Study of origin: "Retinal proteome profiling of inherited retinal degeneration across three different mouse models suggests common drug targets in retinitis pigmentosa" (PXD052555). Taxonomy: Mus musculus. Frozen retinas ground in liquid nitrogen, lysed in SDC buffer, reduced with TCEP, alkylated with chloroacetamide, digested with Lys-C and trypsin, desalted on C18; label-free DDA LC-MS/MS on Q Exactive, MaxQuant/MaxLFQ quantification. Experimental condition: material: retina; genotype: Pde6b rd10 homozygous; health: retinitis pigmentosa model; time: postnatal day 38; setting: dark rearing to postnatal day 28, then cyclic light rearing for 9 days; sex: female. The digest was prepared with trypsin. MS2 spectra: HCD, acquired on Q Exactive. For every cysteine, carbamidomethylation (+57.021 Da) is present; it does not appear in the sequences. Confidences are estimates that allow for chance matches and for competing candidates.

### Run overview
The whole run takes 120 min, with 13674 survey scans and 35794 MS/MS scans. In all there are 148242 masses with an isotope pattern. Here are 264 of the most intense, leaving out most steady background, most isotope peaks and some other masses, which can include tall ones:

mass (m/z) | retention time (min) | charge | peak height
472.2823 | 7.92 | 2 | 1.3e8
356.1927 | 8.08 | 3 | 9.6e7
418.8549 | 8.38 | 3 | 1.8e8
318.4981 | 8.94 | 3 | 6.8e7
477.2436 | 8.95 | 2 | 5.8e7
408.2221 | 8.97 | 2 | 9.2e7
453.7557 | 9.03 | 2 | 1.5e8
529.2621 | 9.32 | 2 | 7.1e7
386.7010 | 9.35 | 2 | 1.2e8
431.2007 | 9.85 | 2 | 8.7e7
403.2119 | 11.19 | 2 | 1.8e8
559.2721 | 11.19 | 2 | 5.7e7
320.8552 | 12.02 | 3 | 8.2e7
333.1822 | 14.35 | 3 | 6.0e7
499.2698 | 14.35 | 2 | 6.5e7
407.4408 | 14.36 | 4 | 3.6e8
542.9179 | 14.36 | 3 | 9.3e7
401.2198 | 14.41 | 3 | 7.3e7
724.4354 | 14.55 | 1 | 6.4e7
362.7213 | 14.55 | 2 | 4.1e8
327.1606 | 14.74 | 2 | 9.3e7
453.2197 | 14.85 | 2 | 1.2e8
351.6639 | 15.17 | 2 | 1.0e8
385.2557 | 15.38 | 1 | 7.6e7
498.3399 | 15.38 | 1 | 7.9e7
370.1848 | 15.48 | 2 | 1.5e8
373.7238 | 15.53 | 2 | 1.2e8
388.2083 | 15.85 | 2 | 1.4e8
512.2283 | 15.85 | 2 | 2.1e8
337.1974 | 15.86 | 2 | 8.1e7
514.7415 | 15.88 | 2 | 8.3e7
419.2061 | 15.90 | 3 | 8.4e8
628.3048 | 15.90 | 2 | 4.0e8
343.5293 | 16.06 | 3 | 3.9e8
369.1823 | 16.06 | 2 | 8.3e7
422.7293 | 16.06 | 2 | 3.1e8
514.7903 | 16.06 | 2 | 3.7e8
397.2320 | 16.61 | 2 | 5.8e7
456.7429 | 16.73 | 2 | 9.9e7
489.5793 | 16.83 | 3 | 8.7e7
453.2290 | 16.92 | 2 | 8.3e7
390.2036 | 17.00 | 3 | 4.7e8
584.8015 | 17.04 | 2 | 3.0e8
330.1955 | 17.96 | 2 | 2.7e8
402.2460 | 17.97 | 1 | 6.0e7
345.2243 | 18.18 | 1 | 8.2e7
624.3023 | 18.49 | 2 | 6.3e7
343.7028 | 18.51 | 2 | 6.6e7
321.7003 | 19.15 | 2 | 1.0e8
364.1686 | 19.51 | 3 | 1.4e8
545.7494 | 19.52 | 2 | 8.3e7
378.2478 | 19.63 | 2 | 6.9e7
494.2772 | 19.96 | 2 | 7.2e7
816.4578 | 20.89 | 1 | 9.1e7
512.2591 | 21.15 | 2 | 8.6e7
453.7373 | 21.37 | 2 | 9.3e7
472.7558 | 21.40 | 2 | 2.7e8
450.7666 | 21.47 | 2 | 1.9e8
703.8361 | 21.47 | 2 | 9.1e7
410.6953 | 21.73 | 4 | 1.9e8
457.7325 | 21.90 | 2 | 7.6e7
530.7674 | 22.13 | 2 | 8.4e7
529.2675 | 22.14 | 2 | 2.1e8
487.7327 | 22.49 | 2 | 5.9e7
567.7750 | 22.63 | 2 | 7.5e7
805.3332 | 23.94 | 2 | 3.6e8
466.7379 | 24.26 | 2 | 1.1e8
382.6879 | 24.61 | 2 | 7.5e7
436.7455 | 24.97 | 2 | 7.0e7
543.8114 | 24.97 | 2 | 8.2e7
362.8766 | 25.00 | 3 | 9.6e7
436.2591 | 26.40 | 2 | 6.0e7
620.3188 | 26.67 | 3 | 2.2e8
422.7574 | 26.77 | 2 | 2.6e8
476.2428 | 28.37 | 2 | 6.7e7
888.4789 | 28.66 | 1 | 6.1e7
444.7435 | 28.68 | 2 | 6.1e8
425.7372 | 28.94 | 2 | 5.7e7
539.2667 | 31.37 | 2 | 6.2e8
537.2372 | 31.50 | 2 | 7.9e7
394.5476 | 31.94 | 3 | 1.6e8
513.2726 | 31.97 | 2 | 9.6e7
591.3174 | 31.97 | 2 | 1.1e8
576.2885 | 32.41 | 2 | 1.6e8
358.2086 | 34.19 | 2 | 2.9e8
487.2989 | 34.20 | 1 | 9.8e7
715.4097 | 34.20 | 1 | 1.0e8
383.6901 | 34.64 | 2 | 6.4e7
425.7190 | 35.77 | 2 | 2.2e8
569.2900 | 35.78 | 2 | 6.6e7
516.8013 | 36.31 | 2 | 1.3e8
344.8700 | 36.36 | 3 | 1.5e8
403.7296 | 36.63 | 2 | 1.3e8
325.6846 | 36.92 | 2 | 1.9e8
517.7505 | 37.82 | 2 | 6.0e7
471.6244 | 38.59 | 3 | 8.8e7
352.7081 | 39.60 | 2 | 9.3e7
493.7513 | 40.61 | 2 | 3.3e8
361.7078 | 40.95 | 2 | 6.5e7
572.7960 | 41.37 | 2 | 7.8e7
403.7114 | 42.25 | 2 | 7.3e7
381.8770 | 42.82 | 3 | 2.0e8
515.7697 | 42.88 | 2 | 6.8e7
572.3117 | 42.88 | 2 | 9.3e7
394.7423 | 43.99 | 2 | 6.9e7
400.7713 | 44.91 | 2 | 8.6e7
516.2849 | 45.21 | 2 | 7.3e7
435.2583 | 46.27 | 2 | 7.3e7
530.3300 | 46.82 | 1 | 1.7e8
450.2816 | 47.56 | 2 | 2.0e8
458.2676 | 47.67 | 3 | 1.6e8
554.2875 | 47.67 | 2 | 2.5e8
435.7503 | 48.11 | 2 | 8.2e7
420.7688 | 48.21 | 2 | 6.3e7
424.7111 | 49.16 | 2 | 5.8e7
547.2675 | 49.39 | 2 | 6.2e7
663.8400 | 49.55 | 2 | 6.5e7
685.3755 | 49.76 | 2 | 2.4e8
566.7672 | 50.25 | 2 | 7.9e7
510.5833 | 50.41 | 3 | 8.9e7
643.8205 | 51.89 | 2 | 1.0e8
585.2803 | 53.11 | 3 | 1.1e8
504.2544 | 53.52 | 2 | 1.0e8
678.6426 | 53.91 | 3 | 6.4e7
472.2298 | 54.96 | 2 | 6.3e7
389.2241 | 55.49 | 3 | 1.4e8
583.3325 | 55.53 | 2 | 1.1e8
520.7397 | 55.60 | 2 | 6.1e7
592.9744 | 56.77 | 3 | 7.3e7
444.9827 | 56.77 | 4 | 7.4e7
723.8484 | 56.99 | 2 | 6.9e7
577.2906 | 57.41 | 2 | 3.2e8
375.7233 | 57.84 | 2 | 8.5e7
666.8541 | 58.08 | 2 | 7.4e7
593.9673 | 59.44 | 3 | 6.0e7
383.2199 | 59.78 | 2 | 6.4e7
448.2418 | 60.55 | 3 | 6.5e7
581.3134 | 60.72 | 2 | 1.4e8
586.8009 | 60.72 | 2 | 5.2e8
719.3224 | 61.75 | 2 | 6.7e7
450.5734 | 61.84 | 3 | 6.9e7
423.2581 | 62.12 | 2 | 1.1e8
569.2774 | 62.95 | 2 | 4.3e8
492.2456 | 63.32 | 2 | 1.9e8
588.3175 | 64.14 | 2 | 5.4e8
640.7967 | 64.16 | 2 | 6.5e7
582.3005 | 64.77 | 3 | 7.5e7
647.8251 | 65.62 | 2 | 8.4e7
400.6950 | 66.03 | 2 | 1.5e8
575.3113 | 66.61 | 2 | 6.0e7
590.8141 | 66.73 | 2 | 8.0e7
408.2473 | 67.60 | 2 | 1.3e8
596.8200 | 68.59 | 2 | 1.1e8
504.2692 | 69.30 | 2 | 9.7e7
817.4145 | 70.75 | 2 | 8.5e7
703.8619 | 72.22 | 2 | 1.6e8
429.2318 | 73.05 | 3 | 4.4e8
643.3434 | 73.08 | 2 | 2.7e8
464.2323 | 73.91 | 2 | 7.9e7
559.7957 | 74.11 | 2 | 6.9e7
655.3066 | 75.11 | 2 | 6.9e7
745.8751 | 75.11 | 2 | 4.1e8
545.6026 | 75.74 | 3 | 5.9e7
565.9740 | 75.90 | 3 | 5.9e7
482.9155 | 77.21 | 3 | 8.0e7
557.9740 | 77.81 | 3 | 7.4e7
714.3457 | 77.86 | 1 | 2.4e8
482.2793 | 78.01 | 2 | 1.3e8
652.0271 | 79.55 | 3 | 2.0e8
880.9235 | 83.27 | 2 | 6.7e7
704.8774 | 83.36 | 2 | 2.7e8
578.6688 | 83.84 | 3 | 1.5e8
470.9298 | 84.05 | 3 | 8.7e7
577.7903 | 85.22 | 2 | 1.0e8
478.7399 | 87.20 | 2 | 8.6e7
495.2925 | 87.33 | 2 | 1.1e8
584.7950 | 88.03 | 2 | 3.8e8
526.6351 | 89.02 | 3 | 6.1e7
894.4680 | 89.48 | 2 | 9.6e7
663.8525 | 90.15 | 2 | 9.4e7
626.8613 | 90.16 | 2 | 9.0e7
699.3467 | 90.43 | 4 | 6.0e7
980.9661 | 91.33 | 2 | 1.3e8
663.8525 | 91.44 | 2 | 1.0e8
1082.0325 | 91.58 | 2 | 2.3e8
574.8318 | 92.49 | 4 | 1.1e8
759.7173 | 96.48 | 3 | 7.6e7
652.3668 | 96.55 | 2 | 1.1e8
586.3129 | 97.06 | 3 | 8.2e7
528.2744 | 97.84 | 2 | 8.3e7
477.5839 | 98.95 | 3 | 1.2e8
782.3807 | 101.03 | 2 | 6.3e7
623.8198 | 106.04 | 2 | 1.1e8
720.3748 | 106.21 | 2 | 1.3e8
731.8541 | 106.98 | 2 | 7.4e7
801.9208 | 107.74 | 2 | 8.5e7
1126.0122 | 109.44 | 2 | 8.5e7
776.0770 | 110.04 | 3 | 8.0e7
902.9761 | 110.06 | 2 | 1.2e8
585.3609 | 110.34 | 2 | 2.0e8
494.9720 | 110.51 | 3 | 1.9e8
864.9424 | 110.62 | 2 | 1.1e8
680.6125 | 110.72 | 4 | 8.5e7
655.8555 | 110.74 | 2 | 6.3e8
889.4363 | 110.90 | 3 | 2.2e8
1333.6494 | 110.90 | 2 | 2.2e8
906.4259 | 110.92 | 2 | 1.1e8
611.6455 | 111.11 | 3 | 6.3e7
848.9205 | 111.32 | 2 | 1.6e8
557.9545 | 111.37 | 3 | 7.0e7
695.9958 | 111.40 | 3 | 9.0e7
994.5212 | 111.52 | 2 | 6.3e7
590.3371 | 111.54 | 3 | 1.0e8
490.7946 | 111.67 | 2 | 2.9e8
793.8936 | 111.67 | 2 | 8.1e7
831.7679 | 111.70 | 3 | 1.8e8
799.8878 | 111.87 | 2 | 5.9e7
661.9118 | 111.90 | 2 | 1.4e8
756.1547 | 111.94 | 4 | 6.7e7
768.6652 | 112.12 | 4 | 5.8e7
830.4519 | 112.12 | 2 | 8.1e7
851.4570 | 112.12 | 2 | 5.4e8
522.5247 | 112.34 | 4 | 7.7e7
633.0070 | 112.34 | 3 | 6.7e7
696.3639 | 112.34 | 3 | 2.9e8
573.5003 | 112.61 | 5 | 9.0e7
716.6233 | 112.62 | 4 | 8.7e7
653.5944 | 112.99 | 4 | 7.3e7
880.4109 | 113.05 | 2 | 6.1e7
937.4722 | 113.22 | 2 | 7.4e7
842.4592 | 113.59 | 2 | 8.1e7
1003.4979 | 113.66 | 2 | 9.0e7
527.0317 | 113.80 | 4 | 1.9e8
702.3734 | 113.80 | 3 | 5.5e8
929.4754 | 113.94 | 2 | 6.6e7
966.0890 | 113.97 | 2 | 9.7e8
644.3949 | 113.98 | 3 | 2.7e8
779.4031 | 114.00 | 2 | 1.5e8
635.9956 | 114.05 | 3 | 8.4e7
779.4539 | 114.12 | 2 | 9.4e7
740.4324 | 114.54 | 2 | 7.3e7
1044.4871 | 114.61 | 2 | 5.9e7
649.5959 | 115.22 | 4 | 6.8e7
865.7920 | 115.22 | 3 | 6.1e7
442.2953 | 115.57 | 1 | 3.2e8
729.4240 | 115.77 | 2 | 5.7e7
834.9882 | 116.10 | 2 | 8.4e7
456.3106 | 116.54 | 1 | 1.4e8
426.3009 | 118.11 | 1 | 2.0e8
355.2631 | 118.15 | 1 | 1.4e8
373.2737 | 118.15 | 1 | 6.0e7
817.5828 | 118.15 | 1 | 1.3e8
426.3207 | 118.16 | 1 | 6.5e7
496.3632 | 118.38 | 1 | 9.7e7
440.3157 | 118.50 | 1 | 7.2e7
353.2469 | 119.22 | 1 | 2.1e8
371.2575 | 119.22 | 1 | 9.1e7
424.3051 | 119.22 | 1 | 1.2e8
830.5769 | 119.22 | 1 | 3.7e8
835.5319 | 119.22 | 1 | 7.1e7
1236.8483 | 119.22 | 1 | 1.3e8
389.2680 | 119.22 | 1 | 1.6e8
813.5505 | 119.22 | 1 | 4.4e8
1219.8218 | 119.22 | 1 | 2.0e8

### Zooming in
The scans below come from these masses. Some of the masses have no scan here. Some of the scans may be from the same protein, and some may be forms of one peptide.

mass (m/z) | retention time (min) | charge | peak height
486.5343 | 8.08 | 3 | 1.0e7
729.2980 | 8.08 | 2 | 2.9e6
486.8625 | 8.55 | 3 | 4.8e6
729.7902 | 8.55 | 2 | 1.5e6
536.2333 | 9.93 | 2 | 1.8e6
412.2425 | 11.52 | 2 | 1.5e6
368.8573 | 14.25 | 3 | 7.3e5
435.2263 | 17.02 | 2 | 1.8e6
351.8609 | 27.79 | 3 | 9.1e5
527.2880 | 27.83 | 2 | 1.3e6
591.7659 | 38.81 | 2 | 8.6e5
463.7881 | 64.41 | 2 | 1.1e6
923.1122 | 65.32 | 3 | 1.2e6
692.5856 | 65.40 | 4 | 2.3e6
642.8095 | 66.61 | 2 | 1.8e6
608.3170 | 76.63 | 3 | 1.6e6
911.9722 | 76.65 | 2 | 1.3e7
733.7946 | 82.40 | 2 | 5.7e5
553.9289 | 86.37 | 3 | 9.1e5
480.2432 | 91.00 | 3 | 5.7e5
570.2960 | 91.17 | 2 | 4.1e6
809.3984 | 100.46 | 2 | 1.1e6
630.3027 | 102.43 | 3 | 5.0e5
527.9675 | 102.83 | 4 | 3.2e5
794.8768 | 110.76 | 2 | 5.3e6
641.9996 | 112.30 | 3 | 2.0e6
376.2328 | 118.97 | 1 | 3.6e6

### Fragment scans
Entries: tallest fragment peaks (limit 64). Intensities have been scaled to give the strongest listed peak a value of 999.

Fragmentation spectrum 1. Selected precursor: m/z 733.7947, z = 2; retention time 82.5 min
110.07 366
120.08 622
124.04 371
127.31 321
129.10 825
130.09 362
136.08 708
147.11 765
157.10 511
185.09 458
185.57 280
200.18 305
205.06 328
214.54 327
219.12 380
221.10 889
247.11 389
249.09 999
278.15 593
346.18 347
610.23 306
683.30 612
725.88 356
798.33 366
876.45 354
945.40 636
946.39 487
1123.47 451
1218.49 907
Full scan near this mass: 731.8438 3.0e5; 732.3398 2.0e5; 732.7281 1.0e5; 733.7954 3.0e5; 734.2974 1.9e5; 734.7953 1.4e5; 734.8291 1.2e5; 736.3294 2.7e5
Fragment matches: 147.11 -> y1+, 278.15 -> y2+, 683.30 -> y5+, 798.33 -> y6+, 945.40 -> y7+, 1218.49 -> y10+, 249.09 -> b2+, 129.10 -> y1-H2O+, 130.09 -> y1-NH3+, 185.09 -> b2-CH4SO+, 221.10 -> a2+, 120.08 -> imm F
Best match: M(ox)TGSEFDFEEMK
Certainty: 0.99

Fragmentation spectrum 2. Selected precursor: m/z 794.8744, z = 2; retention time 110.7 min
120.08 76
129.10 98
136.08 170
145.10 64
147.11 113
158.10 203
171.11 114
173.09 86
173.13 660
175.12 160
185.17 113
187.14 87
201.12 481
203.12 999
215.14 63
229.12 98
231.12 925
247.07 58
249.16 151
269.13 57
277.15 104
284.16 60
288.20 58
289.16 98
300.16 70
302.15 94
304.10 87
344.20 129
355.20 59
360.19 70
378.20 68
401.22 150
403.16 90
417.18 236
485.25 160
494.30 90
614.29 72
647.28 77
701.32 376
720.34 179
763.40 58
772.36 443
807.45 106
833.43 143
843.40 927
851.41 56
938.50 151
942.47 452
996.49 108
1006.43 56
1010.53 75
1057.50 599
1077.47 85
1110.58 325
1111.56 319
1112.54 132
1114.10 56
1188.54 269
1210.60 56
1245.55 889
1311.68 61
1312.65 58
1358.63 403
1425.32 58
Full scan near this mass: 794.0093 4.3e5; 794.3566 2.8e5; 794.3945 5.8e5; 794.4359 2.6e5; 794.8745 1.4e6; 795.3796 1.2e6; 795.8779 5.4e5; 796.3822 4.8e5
Fragment matches: 175.12 -> y1+, 485.25 -> y3+, 614.29 -> y4+, 701.32 -> y5+, 772.36 -> y6+, 843.40 -> y7+, 942.47 -> y8+, 1057.50 -> y9+, 1188.54 -> y10+, 1245.55 -> y11+, 1358.63 -> y12+, 231.12 -> b2+, 344.20 -> b3+, 401.22 -> b4+, 647.28 -> b6+, 203.12 -> a2+, 171.11 -> IG internal, 247.07 -> MD internal, 302.15 -> IGM internal, 304.10 -> GMD internal, 403.16 -> GMDV internal, 417.18 -> IGMD internal, 120.08 -> imm F, 136.08 -> imm Y
Best match: MVIGMDVAASEFYR
Certainty: 0.90

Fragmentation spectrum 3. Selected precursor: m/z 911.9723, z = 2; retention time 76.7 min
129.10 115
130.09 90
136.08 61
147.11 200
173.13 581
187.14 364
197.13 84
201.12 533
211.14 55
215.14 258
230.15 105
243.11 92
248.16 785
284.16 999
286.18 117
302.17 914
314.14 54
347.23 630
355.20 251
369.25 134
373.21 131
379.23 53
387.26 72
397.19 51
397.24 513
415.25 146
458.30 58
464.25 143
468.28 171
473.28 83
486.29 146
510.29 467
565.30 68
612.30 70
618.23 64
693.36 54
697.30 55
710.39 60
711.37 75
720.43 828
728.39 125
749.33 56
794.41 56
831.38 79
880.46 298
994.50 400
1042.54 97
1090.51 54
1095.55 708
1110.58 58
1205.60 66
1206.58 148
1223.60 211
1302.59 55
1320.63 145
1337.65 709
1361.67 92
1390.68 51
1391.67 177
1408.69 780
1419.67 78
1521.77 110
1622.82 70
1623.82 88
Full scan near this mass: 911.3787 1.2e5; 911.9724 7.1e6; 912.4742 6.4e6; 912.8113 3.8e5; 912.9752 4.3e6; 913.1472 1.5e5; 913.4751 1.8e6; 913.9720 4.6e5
Fragment matches: 147.11 -> y1+, 248.16 -> y2+, 347.23 -> y3+, 510.29 -> y4+, 720.43 -> y6+, 880.46 -> y7+, 994.50 -> y8+, 1095.55 -> y9+, 1223.60 -> y10+, 612.30 -> y10++, 1337.65 -> y11+, 1408.69 -> y12+, 1521.77 -> y13+, 1622.82 -> y14+, 201.12 -> b2+, 302.17 -> b3+, 415.25 -> b4+, 486.29 -> b5+, 728.39 -> b7+, 129.10 -> y1-H2O+, 130.09 -> y1-NH3+, 230.15 -> y2-H2O+, 1205.60 -> y10-H2O+, 1206.58 -> y10-NH3+, 1320.63 -> y11-NH3+, 1390.68 -> y12-H2O+, 1391.67 -> y12-NH3+, 284.16 -> b3-H2O+, 397.24 -> b4-H2O+, 468.28 -> b5-H2O+, 710.39 -> b7-H2O+, 711.37 -> b7-NH3+, 173.13 -> a2+, 387.26 -> a4+, 458.30 -> a5+, 187.14 -> IT-CO internal, 197.13 -> IT-H2O internal, 211.14 -> PL internal, 215.14 -> IT internal, 243.11 -> NQ internal, 286.18 -> TIA internal, 314.14 -> ANQ internal, 473.28 -> PLYV internal, 136.08 -> imm Y, 1623.82 -> y14+ isotope
Best match: SITIANQTNCPLYVTK
Certainty: 0.99

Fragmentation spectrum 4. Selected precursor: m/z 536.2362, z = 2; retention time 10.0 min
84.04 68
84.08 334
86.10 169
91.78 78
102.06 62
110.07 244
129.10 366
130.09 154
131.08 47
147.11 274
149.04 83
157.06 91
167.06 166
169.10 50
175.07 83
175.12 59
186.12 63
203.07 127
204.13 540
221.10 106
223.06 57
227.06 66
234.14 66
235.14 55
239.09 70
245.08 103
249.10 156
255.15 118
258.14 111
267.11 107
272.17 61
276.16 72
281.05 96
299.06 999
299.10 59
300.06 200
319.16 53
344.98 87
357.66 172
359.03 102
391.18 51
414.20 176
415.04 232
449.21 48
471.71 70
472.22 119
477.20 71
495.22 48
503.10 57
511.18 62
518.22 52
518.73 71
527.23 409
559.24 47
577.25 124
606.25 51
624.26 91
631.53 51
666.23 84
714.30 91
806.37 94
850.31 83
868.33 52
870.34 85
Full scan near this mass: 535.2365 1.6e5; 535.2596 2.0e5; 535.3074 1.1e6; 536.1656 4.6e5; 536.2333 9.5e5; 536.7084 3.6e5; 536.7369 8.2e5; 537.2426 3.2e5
Fragment matches: 147.11 -> y1+, 204.13 -> y2+, 319.16 -> y3+, 577.25 -> y5+, 714.30 -> y6+, 357.66 -> y6++, 414.20 -> y7++, 471.71 -> y8++, 245.08 -> b2+, 495.22 -> b4+, 624.26 -> b5+, 868.33 -> b7+, 129.10 -> y1-H2O+, 130.09 -> y1-NH3+, 186.12 -> y2-H2O+, 559.24 -> y5-H2O+, 227.06 -> b2-H2O+, 477.20 -> b4-H2O+, 606.25 -> b5-H2O+, 850.31 -> b7-H2O+, 102.06 -> a1+, 527.23 -> precursor-H2O++, 511.18 -> HEED internal, 84.04 -> imm E-H2O, 84.08 -> imm K-NH3, 86.10 -> imm L/I, 110.07 -> imm H
Best match: EDLHEEDGK
Certainty: 0.90

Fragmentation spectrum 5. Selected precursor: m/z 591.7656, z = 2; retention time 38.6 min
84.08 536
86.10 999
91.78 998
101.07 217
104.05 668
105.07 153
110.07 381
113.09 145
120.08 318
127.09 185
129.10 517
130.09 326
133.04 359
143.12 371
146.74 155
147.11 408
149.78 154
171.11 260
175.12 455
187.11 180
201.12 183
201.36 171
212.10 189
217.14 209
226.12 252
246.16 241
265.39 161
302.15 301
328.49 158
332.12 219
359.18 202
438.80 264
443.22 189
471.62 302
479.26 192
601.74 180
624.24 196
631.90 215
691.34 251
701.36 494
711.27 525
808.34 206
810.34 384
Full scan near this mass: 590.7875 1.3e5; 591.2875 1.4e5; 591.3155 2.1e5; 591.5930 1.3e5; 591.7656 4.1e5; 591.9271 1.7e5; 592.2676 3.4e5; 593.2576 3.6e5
Fragment matches: 175.12 -> y1+, 624.24 -> y5+, 711.27 -> y6+, 810.34 -> y7+, 171.11 -> b2+, 302.15 -> b3+, 143.12 -> a2+, 359.18 -> GMAV internal, 86.10 -> imm L/I, 104.05 -> imm M, 133.04 -> imm C(cam)
Best match: LGMAVSSDSCR
Certainty: 0.99

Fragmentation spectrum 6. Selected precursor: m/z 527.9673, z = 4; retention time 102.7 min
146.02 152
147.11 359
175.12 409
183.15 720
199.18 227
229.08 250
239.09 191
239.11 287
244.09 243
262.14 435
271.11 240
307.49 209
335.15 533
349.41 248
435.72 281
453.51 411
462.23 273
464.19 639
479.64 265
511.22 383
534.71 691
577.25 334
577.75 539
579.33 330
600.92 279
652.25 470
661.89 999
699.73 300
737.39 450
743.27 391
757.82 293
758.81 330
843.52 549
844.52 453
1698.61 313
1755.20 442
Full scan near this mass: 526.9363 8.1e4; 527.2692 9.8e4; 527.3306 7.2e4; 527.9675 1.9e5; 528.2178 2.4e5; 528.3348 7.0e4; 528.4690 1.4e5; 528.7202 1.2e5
Fragment matches: 175.12 -> y1+, 335.15 -> y2+, 464.19 -> y3+, 652.25 -> y5+, 743.27 -> y11++, 239.11 -> b2+, 511.22 -> b5+, 534.71 -> b9++, 757.82 -> b13++
Best match: THNSALEYNIFEGMECR with a calcium ion in place of two protons (+37.947 Da) (unlocalised)
Certainty: 0.90

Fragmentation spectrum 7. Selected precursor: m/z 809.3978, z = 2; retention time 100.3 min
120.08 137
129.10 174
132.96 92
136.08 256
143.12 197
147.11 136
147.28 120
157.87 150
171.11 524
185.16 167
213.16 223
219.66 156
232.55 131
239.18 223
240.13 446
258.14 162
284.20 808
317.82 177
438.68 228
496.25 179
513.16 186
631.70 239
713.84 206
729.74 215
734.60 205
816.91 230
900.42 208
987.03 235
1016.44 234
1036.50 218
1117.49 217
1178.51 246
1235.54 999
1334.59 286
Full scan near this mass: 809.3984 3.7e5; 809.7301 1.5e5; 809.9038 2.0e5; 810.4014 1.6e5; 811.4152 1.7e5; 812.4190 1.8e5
Fragment matches: 496.25 -> y4+, 900.42 -> y7+, 1178.51 -> y9+, 1235.54 -> y10+, 1334.59 -> y11+, 171.11 -> b2+, 284.20 -> b3+, 143.12 -> a2+, 185.16 -> VL-CO internal, 213.16 -> VL internal, 120.08 -> imm F, 136.08 -> imm Y
Best match: AVLVGYDEQFSFSR
Certainty: 0.90

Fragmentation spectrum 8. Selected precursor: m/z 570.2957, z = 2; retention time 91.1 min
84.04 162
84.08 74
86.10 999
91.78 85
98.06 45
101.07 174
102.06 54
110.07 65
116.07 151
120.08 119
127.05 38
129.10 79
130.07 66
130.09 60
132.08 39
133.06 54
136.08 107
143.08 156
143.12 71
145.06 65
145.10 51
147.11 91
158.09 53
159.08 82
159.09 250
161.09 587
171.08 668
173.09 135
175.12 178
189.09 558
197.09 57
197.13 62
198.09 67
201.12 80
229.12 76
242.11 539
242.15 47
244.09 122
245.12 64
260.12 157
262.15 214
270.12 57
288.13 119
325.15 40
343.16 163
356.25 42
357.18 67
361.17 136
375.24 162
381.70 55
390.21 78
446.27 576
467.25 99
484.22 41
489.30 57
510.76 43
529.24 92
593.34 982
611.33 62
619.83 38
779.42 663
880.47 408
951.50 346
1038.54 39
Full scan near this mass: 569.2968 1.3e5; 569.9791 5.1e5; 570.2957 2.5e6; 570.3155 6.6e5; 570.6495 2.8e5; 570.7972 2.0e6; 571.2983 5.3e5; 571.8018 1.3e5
Fragment matches: 175.12 -> y1+, 262.15 -> y2+, 375.24 -> y3+, 446.27 -> y4+, 593.34 -> y5+, 779.42 -> y6+, 390.21 -> y6++, 880.47 -> y7+, 951.50 -> y8+, 1038.54 -> y9+, 189.09 -> b2+, 361.17 -> b4+, 158.09 -> y1-NH3+, 245.12 -> y2-NH3+, 381.70 -> y6-NH3++, 467.25 -> y8-H2O++, 510.76 -> y9-H2O++, 171.08 -> b2-H2O+, 242.11 -> b3-H2O+, 343.16 -> b4-H2O+, 529.24 -> b5-H2O+, 161.09 -> a2+, 145.10 -> AT-CO internal, 159.08 -> SA internal, 173.09 -> AT internal, 201.12 -> LS internal, 270.12 -> TW-H2O internal, 288.13 -> TW internal, 86.10 -> imm L/I, 120.08 -> imm F, 159.09 -> imm W
Best match: TSATWFALSR
Certainty: 0.99

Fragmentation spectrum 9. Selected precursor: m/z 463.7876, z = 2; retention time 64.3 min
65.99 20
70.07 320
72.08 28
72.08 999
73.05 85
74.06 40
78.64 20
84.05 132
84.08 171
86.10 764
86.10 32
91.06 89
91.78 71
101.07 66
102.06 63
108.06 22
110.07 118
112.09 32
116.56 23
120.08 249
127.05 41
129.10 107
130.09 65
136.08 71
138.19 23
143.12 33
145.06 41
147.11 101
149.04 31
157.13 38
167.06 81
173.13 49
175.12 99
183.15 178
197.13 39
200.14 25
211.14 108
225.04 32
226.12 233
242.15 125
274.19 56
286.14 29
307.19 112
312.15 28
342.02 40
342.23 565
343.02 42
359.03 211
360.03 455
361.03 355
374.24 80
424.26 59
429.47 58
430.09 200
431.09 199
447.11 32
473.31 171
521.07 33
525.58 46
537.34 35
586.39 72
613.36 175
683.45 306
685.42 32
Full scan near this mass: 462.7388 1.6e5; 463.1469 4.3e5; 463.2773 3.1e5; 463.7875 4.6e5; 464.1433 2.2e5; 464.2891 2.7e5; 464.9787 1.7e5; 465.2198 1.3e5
Fragment matches: 147.11 -> y1+, 374.24 -> y3+, 473.31 -> y4+, 586.39 -> y5+, 683.45 -> y6+, 342.23 -> y6++, 145.06 -> b2+, 129.10 -> y1-H2O+, 130.09 -> y1-NH3+, 127.05 -> b2-H2O+, 226.12 -> b3-H2O+, 183.15 -> PI-CO internal, 197.13 -> VP internal, 211.14 -> PI internal, 424.26 -> PIVN internal, 537.34 -> PIVNL internal, 70.07 -> imm P, 72.08 -> imm V, 84.08 -> imm K-NH3, 86.10 -> imm L/I
Best match: GSVPIVNLK
Certainty: 0.99

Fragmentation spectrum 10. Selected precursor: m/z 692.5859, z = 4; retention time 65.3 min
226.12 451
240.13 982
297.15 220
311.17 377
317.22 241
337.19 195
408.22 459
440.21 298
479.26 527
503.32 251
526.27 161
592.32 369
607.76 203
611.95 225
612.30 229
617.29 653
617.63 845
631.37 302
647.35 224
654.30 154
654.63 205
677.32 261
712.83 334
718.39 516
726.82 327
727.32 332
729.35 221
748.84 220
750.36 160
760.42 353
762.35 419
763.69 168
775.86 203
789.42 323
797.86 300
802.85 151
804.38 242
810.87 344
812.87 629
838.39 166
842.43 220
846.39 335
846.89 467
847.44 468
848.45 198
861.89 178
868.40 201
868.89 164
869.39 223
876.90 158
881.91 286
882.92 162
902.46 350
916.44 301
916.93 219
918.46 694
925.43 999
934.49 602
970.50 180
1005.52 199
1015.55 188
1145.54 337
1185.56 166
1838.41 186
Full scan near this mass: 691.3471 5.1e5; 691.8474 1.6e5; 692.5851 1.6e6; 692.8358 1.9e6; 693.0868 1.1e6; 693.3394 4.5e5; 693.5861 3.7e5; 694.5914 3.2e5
Fragment matches: no ion series assigned
Best match: none found

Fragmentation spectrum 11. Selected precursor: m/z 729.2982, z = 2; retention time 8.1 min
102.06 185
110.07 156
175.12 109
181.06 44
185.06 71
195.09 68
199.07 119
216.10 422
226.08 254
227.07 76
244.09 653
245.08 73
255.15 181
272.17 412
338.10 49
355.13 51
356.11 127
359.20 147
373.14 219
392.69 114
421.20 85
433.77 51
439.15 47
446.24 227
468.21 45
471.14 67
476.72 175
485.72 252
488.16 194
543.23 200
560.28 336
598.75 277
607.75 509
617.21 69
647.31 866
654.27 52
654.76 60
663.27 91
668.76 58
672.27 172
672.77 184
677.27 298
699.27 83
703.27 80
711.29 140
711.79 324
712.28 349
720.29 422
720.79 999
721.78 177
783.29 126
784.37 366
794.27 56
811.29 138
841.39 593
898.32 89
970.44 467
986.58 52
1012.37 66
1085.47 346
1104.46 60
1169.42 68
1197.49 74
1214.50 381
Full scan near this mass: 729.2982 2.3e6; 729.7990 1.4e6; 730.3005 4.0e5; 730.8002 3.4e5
Fragment matches: 175.12 -> y1+, 272.17 -> y2+, 359.20 -> y3+, 446.24 -> y4+, 560.28 -> y5+, 647.31 -> y6+, 784.37 -> y7+, 392.69 -> y7++, 841.39 -> y8+, 421.20 -> y8++, 970.44 -> y9+, 485.72 -> y9++, 1085.47 -> y10+, 543.23 -> y10++, 1214.50 -> y11+, 607.75 -> y11++, 672.27 -> y12++, 244.09 -> b2+, 373.14 -> b3+, 488.16 -> b4+, 617.21 -> b5+, 811.29 -> b7+, 898.32 -> b8+, 1012.37 -> b9+, 255.15 -> y2-NH3+, 476.72 -> y9-H2O++, 1197.49 -> y11-NH3+, 598.75 -> y11-H2O++, 663.27 -> y12-H2O++, 226.08 -> b2-H2O+, 227.07 -> b2-NH3+, 355.13 -> b3-H2O+, 356.11 -> b3-NH3+, 471.14 -> b4-NH3+, 794.27 -> b7-NH3+, 216.10 -> a2+, 783.29 -> a7+, 720.29 -> precursor-H2O++, 720.79 -> precursor-NH3++, 195.09 -> GH internal, 245.08 -> ED internal, 102.06 -> imm E, 110.07 -> imm H, 672.77 -> y12++ isotope
Best match: NEEDEGHSNSSPR
Certainty: 0.99

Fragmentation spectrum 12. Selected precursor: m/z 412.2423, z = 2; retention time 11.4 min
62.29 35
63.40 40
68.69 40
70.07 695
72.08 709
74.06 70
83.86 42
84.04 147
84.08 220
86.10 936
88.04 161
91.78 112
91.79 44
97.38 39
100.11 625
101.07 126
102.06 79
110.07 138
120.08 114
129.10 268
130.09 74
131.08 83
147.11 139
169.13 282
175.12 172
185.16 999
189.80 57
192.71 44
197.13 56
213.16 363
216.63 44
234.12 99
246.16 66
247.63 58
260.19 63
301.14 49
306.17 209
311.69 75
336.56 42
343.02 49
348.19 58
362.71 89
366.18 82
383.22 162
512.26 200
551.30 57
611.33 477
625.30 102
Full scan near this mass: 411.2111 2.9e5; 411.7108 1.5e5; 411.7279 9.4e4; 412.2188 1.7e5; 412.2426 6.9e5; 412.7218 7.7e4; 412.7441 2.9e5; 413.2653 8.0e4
Fragment matches: 175.12 -> y1+, 246.16 -> y2+, 383.22 -> y3+, 512.26 -> y4+, 611.33 -> y5+, 306.17 -> y5++, 362.71 -> y6++, 213.16 -> b2+, 247.63 -> y4-H2O++, 185.16 -> a2+, 72.08 -> imm V, 84.04 -> imm E-H2O, 86.10 -> imm L/I, 102.06 -> imm E, 110.07 -> imm H
Best match: VIVEHAR
Certainty: 0.99

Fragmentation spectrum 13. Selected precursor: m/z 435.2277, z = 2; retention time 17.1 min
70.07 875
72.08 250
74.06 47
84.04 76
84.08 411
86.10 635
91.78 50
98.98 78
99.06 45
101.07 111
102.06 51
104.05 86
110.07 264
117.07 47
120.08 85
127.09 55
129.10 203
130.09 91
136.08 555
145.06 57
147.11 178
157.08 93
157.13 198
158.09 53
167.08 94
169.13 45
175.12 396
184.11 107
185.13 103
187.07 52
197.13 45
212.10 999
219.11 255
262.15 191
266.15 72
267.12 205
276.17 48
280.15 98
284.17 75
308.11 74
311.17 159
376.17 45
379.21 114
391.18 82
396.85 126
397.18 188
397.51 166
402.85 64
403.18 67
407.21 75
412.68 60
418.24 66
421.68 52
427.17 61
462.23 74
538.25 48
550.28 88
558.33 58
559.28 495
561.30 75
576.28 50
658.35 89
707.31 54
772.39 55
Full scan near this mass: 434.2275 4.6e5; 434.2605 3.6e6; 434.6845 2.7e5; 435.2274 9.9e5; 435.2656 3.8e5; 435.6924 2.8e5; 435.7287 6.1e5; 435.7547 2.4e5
Fragment matches: 175.12 -> y1+, 262.15 -> y2+, 462.23 -> y4+, 559.28 -> y5+, 280.15 -> y5++, 658.35 -> y6+, 772.39 -> y7+, 212.10 -> b2+, 311.17 -> b3+, 158.09 -> y1-NH3+, 184.11 -> a2+, 70.07 -> imm P, 72.08 -> imm V, 84.04 -> imm E-H2O, 102.06 -> imm E
Best match: PNVPAESR
Certainty: 0.99

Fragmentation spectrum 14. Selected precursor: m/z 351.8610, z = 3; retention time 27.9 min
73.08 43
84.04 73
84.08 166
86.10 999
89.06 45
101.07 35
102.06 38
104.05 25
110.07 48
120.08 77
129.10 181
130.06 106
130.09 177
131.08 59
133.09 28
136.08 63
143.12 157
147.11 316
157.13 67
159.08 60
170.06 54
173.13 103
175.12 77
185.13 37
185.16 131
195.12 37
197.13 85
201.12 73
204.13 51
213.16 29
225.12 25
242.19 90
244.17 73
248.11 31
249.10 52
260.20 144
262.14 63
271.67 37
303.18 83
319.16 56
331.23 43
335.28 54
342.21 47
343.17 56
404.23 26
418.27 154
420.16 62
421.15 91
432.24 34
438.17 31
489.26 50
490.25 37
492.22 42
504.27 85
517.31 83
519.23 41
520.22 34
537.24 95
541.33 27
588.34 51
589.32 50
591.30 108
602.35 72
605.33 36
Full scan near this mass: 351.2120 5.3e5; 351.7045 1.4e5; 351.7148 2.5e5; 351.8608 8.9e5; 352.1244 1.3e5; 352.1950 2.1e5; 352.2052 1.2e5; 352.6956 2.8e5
Fragment matches: 147.11 -> y1+, 260.20 -> y2+, 331.23 -> y3+, 418.27 -> y4+, 438.17 -> b4+, 537.24 -> b5+, 129.10 -> y1-H2O+, 130.09 -> y1-NH3+, 242.19 -> y2-H2O+, 201.12 -> y4-NH3++, 248.11 -> b2-H2O+, 249.10 -> b2-NH3+, 420.16 -> b4-H2O+, 421.15 -> b4-NH3+, 519.23 -> b5-H2O+, 520.22 -> b5-NH3+, 101.07 -> a1+, 131.08 -> SA-CO internal, 157.13 -> AI-CO internal, 159.08 -> SA internal, 185.13 -> AI internal, 84.04 -> imm Q-NH3, 84.08 -> imm K-NH3, 86.10 -> imm L/I, 110.07 -> imm H
Best match: QHGDVVSAIK
Certainty: 0.99

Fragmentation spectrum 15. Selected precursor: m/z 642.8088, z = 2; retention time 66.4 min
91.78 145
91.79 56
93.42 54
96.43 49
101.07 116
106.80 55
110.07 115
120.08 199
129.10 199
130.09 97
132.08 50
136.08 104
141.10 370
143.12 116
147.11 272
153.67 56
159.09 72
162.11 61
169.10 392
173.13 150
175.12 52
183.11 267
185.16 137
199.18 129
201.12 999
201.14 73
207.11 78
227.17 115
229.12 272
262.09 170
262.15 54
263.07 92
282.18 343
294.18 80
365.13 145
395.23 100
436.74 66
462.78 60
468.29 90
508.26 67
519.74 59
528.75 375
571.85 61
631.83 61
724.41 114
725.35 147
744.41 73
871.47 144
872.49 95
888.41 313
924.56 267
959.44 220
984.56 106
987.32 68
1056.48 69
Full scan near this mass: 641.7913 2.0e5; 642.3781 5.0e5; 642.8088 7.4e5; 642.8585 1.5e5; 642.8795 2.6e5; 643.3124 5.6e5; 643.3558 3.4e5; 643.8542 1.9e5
Fragment matches: 147.11 -> y1+, 294.18 -> y2+, 395.23 -> y3+, 725.35 -> y6+, 888.41 -> y7+, 959.44 -> y8+, 1056.48 -> y9+, 528.75 -> y9++, 229.12 -> b2+, 129.10 -> y1-H2O+, 130.09 -> y1-NH3+, 519.74 -> y9-H2O++, 201.12 -> a2+, 282.18 -> IPA internal, 101.07 -> imm Q, 120.08 -> imm F, 136.08 -> imm Y
Best match: DIPAYSQDTFK
Certainty: 0.99

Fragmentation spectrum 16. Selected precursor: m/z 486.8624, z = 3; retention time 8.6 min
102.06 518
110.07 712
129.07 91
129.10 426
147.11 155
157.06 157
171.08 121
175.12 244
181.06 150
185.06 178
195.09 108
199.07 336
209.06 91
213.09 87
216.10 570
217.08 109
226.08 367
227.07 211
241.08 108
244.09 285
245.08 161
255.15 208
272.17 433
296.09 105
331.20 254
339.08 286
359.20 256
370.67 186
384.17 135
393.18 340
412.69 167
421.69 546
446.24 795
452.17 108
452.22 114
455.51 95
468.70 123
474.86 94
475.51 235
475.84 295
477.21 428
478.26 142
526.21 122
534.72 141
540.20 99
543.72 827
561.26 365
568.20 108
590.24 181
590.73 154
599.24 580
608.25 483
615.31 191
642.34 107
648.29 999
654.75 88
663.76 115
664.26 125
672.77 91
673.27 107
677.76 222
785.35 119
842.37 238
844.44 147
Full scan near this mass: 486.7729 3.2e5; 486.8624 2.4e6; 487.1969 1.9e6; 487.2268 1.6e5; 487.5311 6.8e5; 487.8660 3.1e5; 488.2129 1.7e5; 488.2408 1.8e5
Against scan 11, this peptide measures about 0.98 Da heavier. Shared peaks include that scan's b2+, y1+, y2+, y3+ and y4+. Moved by the same mass, divided by the ion's charge: scan 11's y5+ to 561.26, y6+ to 648.29, y7+ to 785.35, y7++ to 393.18, y8+ to 842.37.
Fragment matches: 175.12 -> y1+, 272.17 -> y2+, 359.20 -> y3+, 446.24 -> y4+, 561.26 -> y5+, 648.29 -> y6+, 785.35 -> y7+, 393.18 -> y7++, 842.37 -> y8+, 421.69 -> y8++, 543.72 -> y10++, 608.25 -> y11++, 672.77 -> y12++, 244.09 -> b2+, 255.15 -> y2-NH3+, 384.17 -> y7-H2O++, 412.69 -> y8-H2O++, 477.21 -> y9-H2O++, 534.72 -> y10-H2O++, 599.24 -> y11-H2O++, 663.76 -> y12-H2O++, 226.08 -> b2-H2O+, 227.07 -> b2-NH3+, 216.10 -> a2+, 195.09 -> GH internal, 217.08 -> ED-CO internal, 245.08 -> ED internal, 102.06 -> imm E, 110.07 -> imm H, 664.26 -> y12-H2O++ isotope, 673.27 -> y12++ isotope
Best match: NEEDEGHSN(deam)SSPR
Certainty: 0.99

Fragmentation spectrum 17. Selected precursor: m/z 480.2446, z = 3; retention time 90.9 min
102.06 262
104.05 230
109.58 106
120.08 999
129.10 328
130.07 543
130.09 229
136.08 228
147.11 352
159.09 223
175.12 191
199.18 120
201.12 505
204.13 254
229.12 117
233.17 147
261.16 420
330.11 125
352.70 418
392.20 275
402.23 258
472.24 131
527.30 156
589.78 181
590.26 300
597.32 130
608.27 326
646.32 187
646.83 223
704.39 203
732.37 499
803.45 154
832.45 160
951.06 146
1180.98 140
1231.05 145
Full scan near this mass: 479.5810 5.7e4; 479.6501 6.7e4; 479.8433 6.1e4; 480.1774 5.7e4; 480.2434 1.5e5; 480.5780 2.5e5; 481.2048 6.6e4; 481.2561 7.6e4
Fragment matches: 147.11 -> y1+, 204.13 -> y2+, 392.20 -> y4+, 608.27 -> y6+, 646.32 -> y11++, 261.16 -> b2+, 732.37 -> b5+, 589.78 -> b9++, 129.10 -> y1-H2O+, 130.09 -> y1-NH3+, 590.26 -> y6-H2O+, 472.24 -> b7-NH3++, 233.17 -> a2+, 704.39 -> a5+, 201.12 -> VE-CO internal, 229.12 -> VE internal, 102.06 -> imm E, 104.05 -> imm M, 120.08 -> imm F, 159.09 -> imm W, 646.83 -> y11++ isotope
Best match: FLREWVESMGGK
Certainty: 0.99

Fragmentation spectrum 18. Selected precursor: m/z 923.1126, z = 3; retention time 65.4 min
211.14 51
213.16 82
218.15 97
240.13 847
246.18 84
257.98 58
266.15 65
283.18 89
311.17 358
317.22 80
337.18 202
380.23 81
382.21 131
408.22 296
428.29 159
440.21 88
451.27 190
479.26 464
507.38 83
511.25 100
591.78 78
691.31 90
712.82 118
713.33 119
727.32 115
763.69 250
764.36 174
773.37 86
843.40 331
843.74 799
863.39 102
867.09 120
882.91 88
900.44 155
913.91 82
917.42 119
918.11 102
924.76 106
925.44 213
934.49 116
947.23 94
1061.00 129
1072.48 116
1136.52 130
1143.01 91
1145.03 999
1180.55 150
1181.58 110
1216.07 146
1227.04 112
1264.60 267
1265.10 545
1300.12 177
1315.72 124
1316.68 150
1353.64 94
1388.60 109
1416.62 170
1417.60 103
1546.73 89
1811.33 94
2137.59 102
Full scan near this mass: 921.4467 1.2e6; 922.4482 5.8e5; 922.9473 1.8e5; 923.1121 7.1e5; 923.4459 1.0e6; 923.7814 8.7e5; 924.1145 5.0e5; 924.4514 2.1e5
Fragment matches: no ion series assigned
Best match: no peptide assigned

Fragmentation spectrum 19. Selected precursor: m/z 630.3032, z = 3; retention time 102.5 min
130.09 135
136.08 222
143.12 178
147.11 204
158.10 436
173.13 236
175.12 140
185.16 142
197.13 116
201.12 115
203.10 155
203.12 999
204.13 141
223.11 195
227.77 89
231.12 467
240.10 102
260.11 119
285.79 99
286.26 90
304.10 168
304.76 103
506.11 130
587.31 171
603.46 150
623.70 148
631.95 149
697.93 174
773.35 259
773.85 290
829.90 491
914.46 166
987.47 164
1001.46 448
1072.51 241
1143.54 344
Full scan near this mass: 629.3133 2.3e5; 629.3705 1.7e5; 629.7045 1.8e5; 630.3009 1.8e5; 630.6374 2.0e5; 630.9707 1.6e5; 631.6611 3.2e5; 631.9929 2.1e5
Against scan 2, the neutral mass is about 300.15 Da heavier. Recurring here: that scan's b2+. Shifted by that mass: that scan's y5+ to 1001.46 (y8+ here), y6+ to 1072.51 (y9+ here), y7+ to 1143.54 (y10+ here).
Fragment matches: 147.11 -> y1+, 204.13 -> y2+, 1001.46 -> y8+, 1072.51 -> y9+, 1143.54 -> y10+, 773.35 -> y14++, 829.90 -> y15++, 231.12 -> b2+, 130.09 -> y1-NH3+, 203.12 -> a2+, 304.10 -> GMD internal, 136.08 -> imm Y, 773.85 -> y14++ isotope
Best match: MVIGMDVAASEFYRDGK
Certainty: 0.90

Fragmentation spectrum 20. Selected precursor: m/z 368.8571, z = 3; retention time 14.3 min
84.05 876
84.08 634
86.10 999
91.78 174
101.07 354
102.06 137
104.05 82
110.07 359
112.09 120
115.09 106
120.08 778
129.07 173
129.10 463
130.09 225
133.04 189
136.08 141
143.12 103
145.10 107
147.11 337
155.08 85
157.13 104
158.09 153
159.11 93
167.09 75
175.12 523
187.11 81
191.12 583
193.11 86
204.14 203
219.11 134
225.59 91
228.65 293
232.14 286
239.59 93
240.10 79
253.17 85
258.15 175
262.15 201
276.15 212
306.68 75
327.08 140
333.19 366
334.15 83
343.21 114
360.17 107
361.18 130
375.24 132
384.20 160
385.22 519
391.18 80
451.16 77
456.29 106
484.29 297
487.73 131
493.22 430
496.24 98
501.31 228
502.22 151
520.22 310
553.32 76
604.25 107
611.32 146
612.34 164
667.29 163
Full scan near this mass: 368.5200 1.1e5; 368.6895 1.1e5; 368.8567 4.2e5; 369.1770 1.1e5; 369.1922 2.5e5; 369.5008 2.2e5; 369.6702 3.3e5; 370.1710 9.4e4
Fragment matches: 175.12 -> y1+, 232.14 -> y2+, 333.19 -> y3+, 493.22 -> y4+, 496.24 -> y8++, 385.22 -> b3+, 193.11 -> b3++, 484.29 -> b4+, 612.34 -> b5+, 306.68 -> b5++, 158.09 -> y1-NH3+, 604.25 -> y5-NH3+, 487.73 -> y8-NH3++, 253.17 -> b2-NH3+, 456.29 -> a4+, 84.05 -> imm Q-NH3, 86.10 -> imm L/I, 101.07 -> imm Q, 112.09 -> imm R-NH3, 133.04 -> imm C(cam)
Best match: IRDVQCTGR
Certainty: 0.99

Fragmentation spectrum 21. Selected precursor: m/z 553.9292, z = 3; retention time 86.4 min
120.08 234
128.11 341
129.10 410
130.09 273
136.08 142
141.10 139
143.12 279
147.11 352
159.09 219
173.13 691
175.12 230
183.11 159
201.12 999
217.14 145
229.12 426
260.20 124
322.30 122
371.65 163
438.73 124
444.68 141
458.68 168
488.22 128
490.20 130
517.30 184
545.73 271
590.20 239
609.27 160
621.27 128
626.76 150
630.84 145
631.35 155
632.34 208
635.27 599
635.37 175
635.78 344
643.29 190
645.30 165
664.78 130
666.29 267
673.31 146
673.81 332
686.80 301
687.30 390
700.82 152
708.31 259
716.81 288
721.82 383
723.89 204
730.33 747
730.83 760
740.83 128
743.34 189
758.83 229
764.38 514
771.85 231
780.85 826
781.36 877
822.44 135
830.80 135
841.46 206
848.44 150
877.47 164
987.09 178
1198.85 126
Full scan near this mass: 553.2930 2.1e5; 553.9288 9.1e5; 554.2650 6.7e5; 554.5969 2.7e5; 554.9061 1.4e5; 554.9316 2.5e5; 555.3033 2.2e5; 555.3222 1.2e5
Fragment matches: no ion series assigned
Best match: no peptide assigned

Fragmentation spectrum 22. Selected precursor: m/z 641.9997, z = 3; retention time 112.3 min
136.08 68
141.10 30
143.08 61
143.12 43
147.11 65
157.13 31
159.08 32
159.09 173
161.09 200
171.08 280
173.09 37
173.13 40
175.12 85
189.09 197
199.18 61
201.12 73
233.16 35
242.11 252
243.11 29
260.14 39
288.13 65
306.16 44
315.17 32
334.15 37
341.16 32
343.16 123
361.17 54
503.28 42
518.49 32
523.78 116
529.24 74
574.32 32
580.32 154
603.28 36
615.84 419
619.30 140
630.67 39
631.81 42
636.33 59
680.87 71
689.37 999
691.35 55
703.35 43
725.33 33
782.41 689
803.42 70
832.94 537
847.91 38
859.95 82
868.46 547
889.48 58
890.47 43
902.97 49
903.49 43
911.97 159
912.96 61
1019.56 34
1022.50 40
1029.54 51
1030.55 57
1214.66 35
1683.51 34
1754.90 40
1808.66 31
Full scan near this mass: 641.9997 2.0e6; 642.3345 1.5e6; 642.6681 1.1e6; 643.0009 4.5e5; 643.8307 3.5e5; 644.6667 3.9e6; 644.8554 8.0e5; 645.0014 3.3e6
Against scan 8, this peptide measures about 784.40 Da heavier. Shared peaks include scan 8's b2+, b4+ and y1+. Moved by the same mass, divided by the ion's charge: scan 8's y6++ to 782.41 (y13++ here).
Fragment matches: 175.12 -> y1+, 619.30 -> y5+, 803.42 -> y7+, 523.78 -> y9++, 580.32 -> y10++, 615.84 -> y11++, 689.37 -> y12++, 782.41 -> y13++, 832.94 -> y14++, 868.46 -> y15++, 911.97 -> y16++, 189.09 -> b2+, 361.17 -> b4+, 859.95 -> y15-NH3++, 902.97 -> y16-H2O++, 171.08 -> b2-H2O+, 242.11 -> b3-H2O+, 343.16 -> b4-H2O+, 529.24 -> b5-H2O+, 161.09 -> a2+, 636.33 -> precursor-NH3+++, 173.09 -> AT internal, 173.13 -> LS-CO internal, 201.12 -> LS internal, 288.13 -> TW internal, 306.16 -> WF-CO internal, 334.15 -> WF internal, 159.09 -> imm W
Best match: TSATWFALSRIAGLCNR
Certainty: 0.99

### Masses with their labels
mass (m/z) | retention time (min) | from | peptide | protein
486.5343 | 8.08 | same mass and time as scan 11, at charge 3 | NEEDEGHSNSSPR | Hnrnpd
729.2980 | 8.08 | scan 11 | NEEDEGHSNSSPR | Hnrnpd
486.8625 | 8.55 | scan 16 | NEEDEGHSN(deam)SSPR | Hnrnpd
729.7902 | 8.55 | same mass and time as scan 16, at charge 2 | NEEDEGHSN(deam)SSPR | Hnrnpd
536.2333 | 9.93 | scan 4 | EDLHEEDGK | Hmgn5
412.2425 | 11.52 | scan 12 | VIVEHAR | Srsf4 (or a close relative)
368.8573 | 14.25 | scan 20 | IRDVQCTGR | Pfas
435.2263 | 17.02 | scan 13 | PNVPAESR | Srsf4
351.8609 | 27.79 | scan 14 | QHGDVVSAIK | Nherf1
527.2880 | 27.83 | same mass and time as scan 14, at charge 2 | QHGDVVSAIK | Nherf1
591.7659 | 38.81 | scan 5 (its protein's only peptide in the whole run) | LGMAVSSDSCR | Commd6 (rests on one peptide)
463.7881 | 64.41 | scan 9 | GSVPIVNLK | Col18a1
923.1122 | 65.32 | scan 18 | not assigned | -
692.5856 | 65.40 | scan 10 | not assigned | -
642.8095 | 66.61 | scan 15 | DIPAYSQDTFK | Rpn1
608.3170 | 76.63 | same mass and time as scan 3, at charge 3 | SITIANQTNCPLYVTK | Dpysl2
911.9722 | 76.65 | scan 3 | SITIANQTNCPLYVTK | Dpysl2
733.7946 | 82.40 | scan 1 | M(ox)TGSEFDFEEMK | Gdi2
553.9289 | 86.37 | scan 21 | not assigned | -
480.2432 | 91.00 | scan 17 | FLREWVESMGGK | St13
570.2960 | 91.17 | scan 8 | TSATWFALSR | Atp1a1
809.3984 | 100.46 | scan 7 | AVLVGYDEQFSFSR | Pdxp
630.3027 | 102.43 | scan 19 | MVIGMDVAASEFYRDGK | Eno2
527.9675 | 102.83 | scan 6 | THNSALEYNIFEGMECR with a calcium ion in place of two protons (+37.947 Da) (unlocalised) | Dpysl2
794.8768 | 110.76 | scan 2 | MVIGMDVAASEFYR | Eno2
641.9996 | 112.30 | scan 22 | TSATWFALSRIAGLCNR | Atp1a1
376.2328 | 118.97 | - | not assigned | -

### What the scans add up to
- Scans 2 and 19: 2 peptides of Gamma-enolase (Eno2, P17183). These scans cover residues 240-256 of its 434 residues.
- Scans 3 and 6: 2 peptides of Dihydropyrimidinase-related protein 2 (Dpysl2, O08553). These scans cover residues 239-254 and 424-440 of its 572 residues.
- Scans 8 and 22: 2 peptides of Sodium/potassium-transporting ATPase subunit alpha-1 (Atp1a1, Q8VDN2). These scans cover residues 414-430 of its 1023 residues.
- Scans 12 and 13: 2 peptides of Serine/arginine-rich splicing factor 4 (Srsf4, Q8VE97). These scans cover residues 65-71 and 447-454 of its 489 residues. 1 of the peptides could also come from a close relative.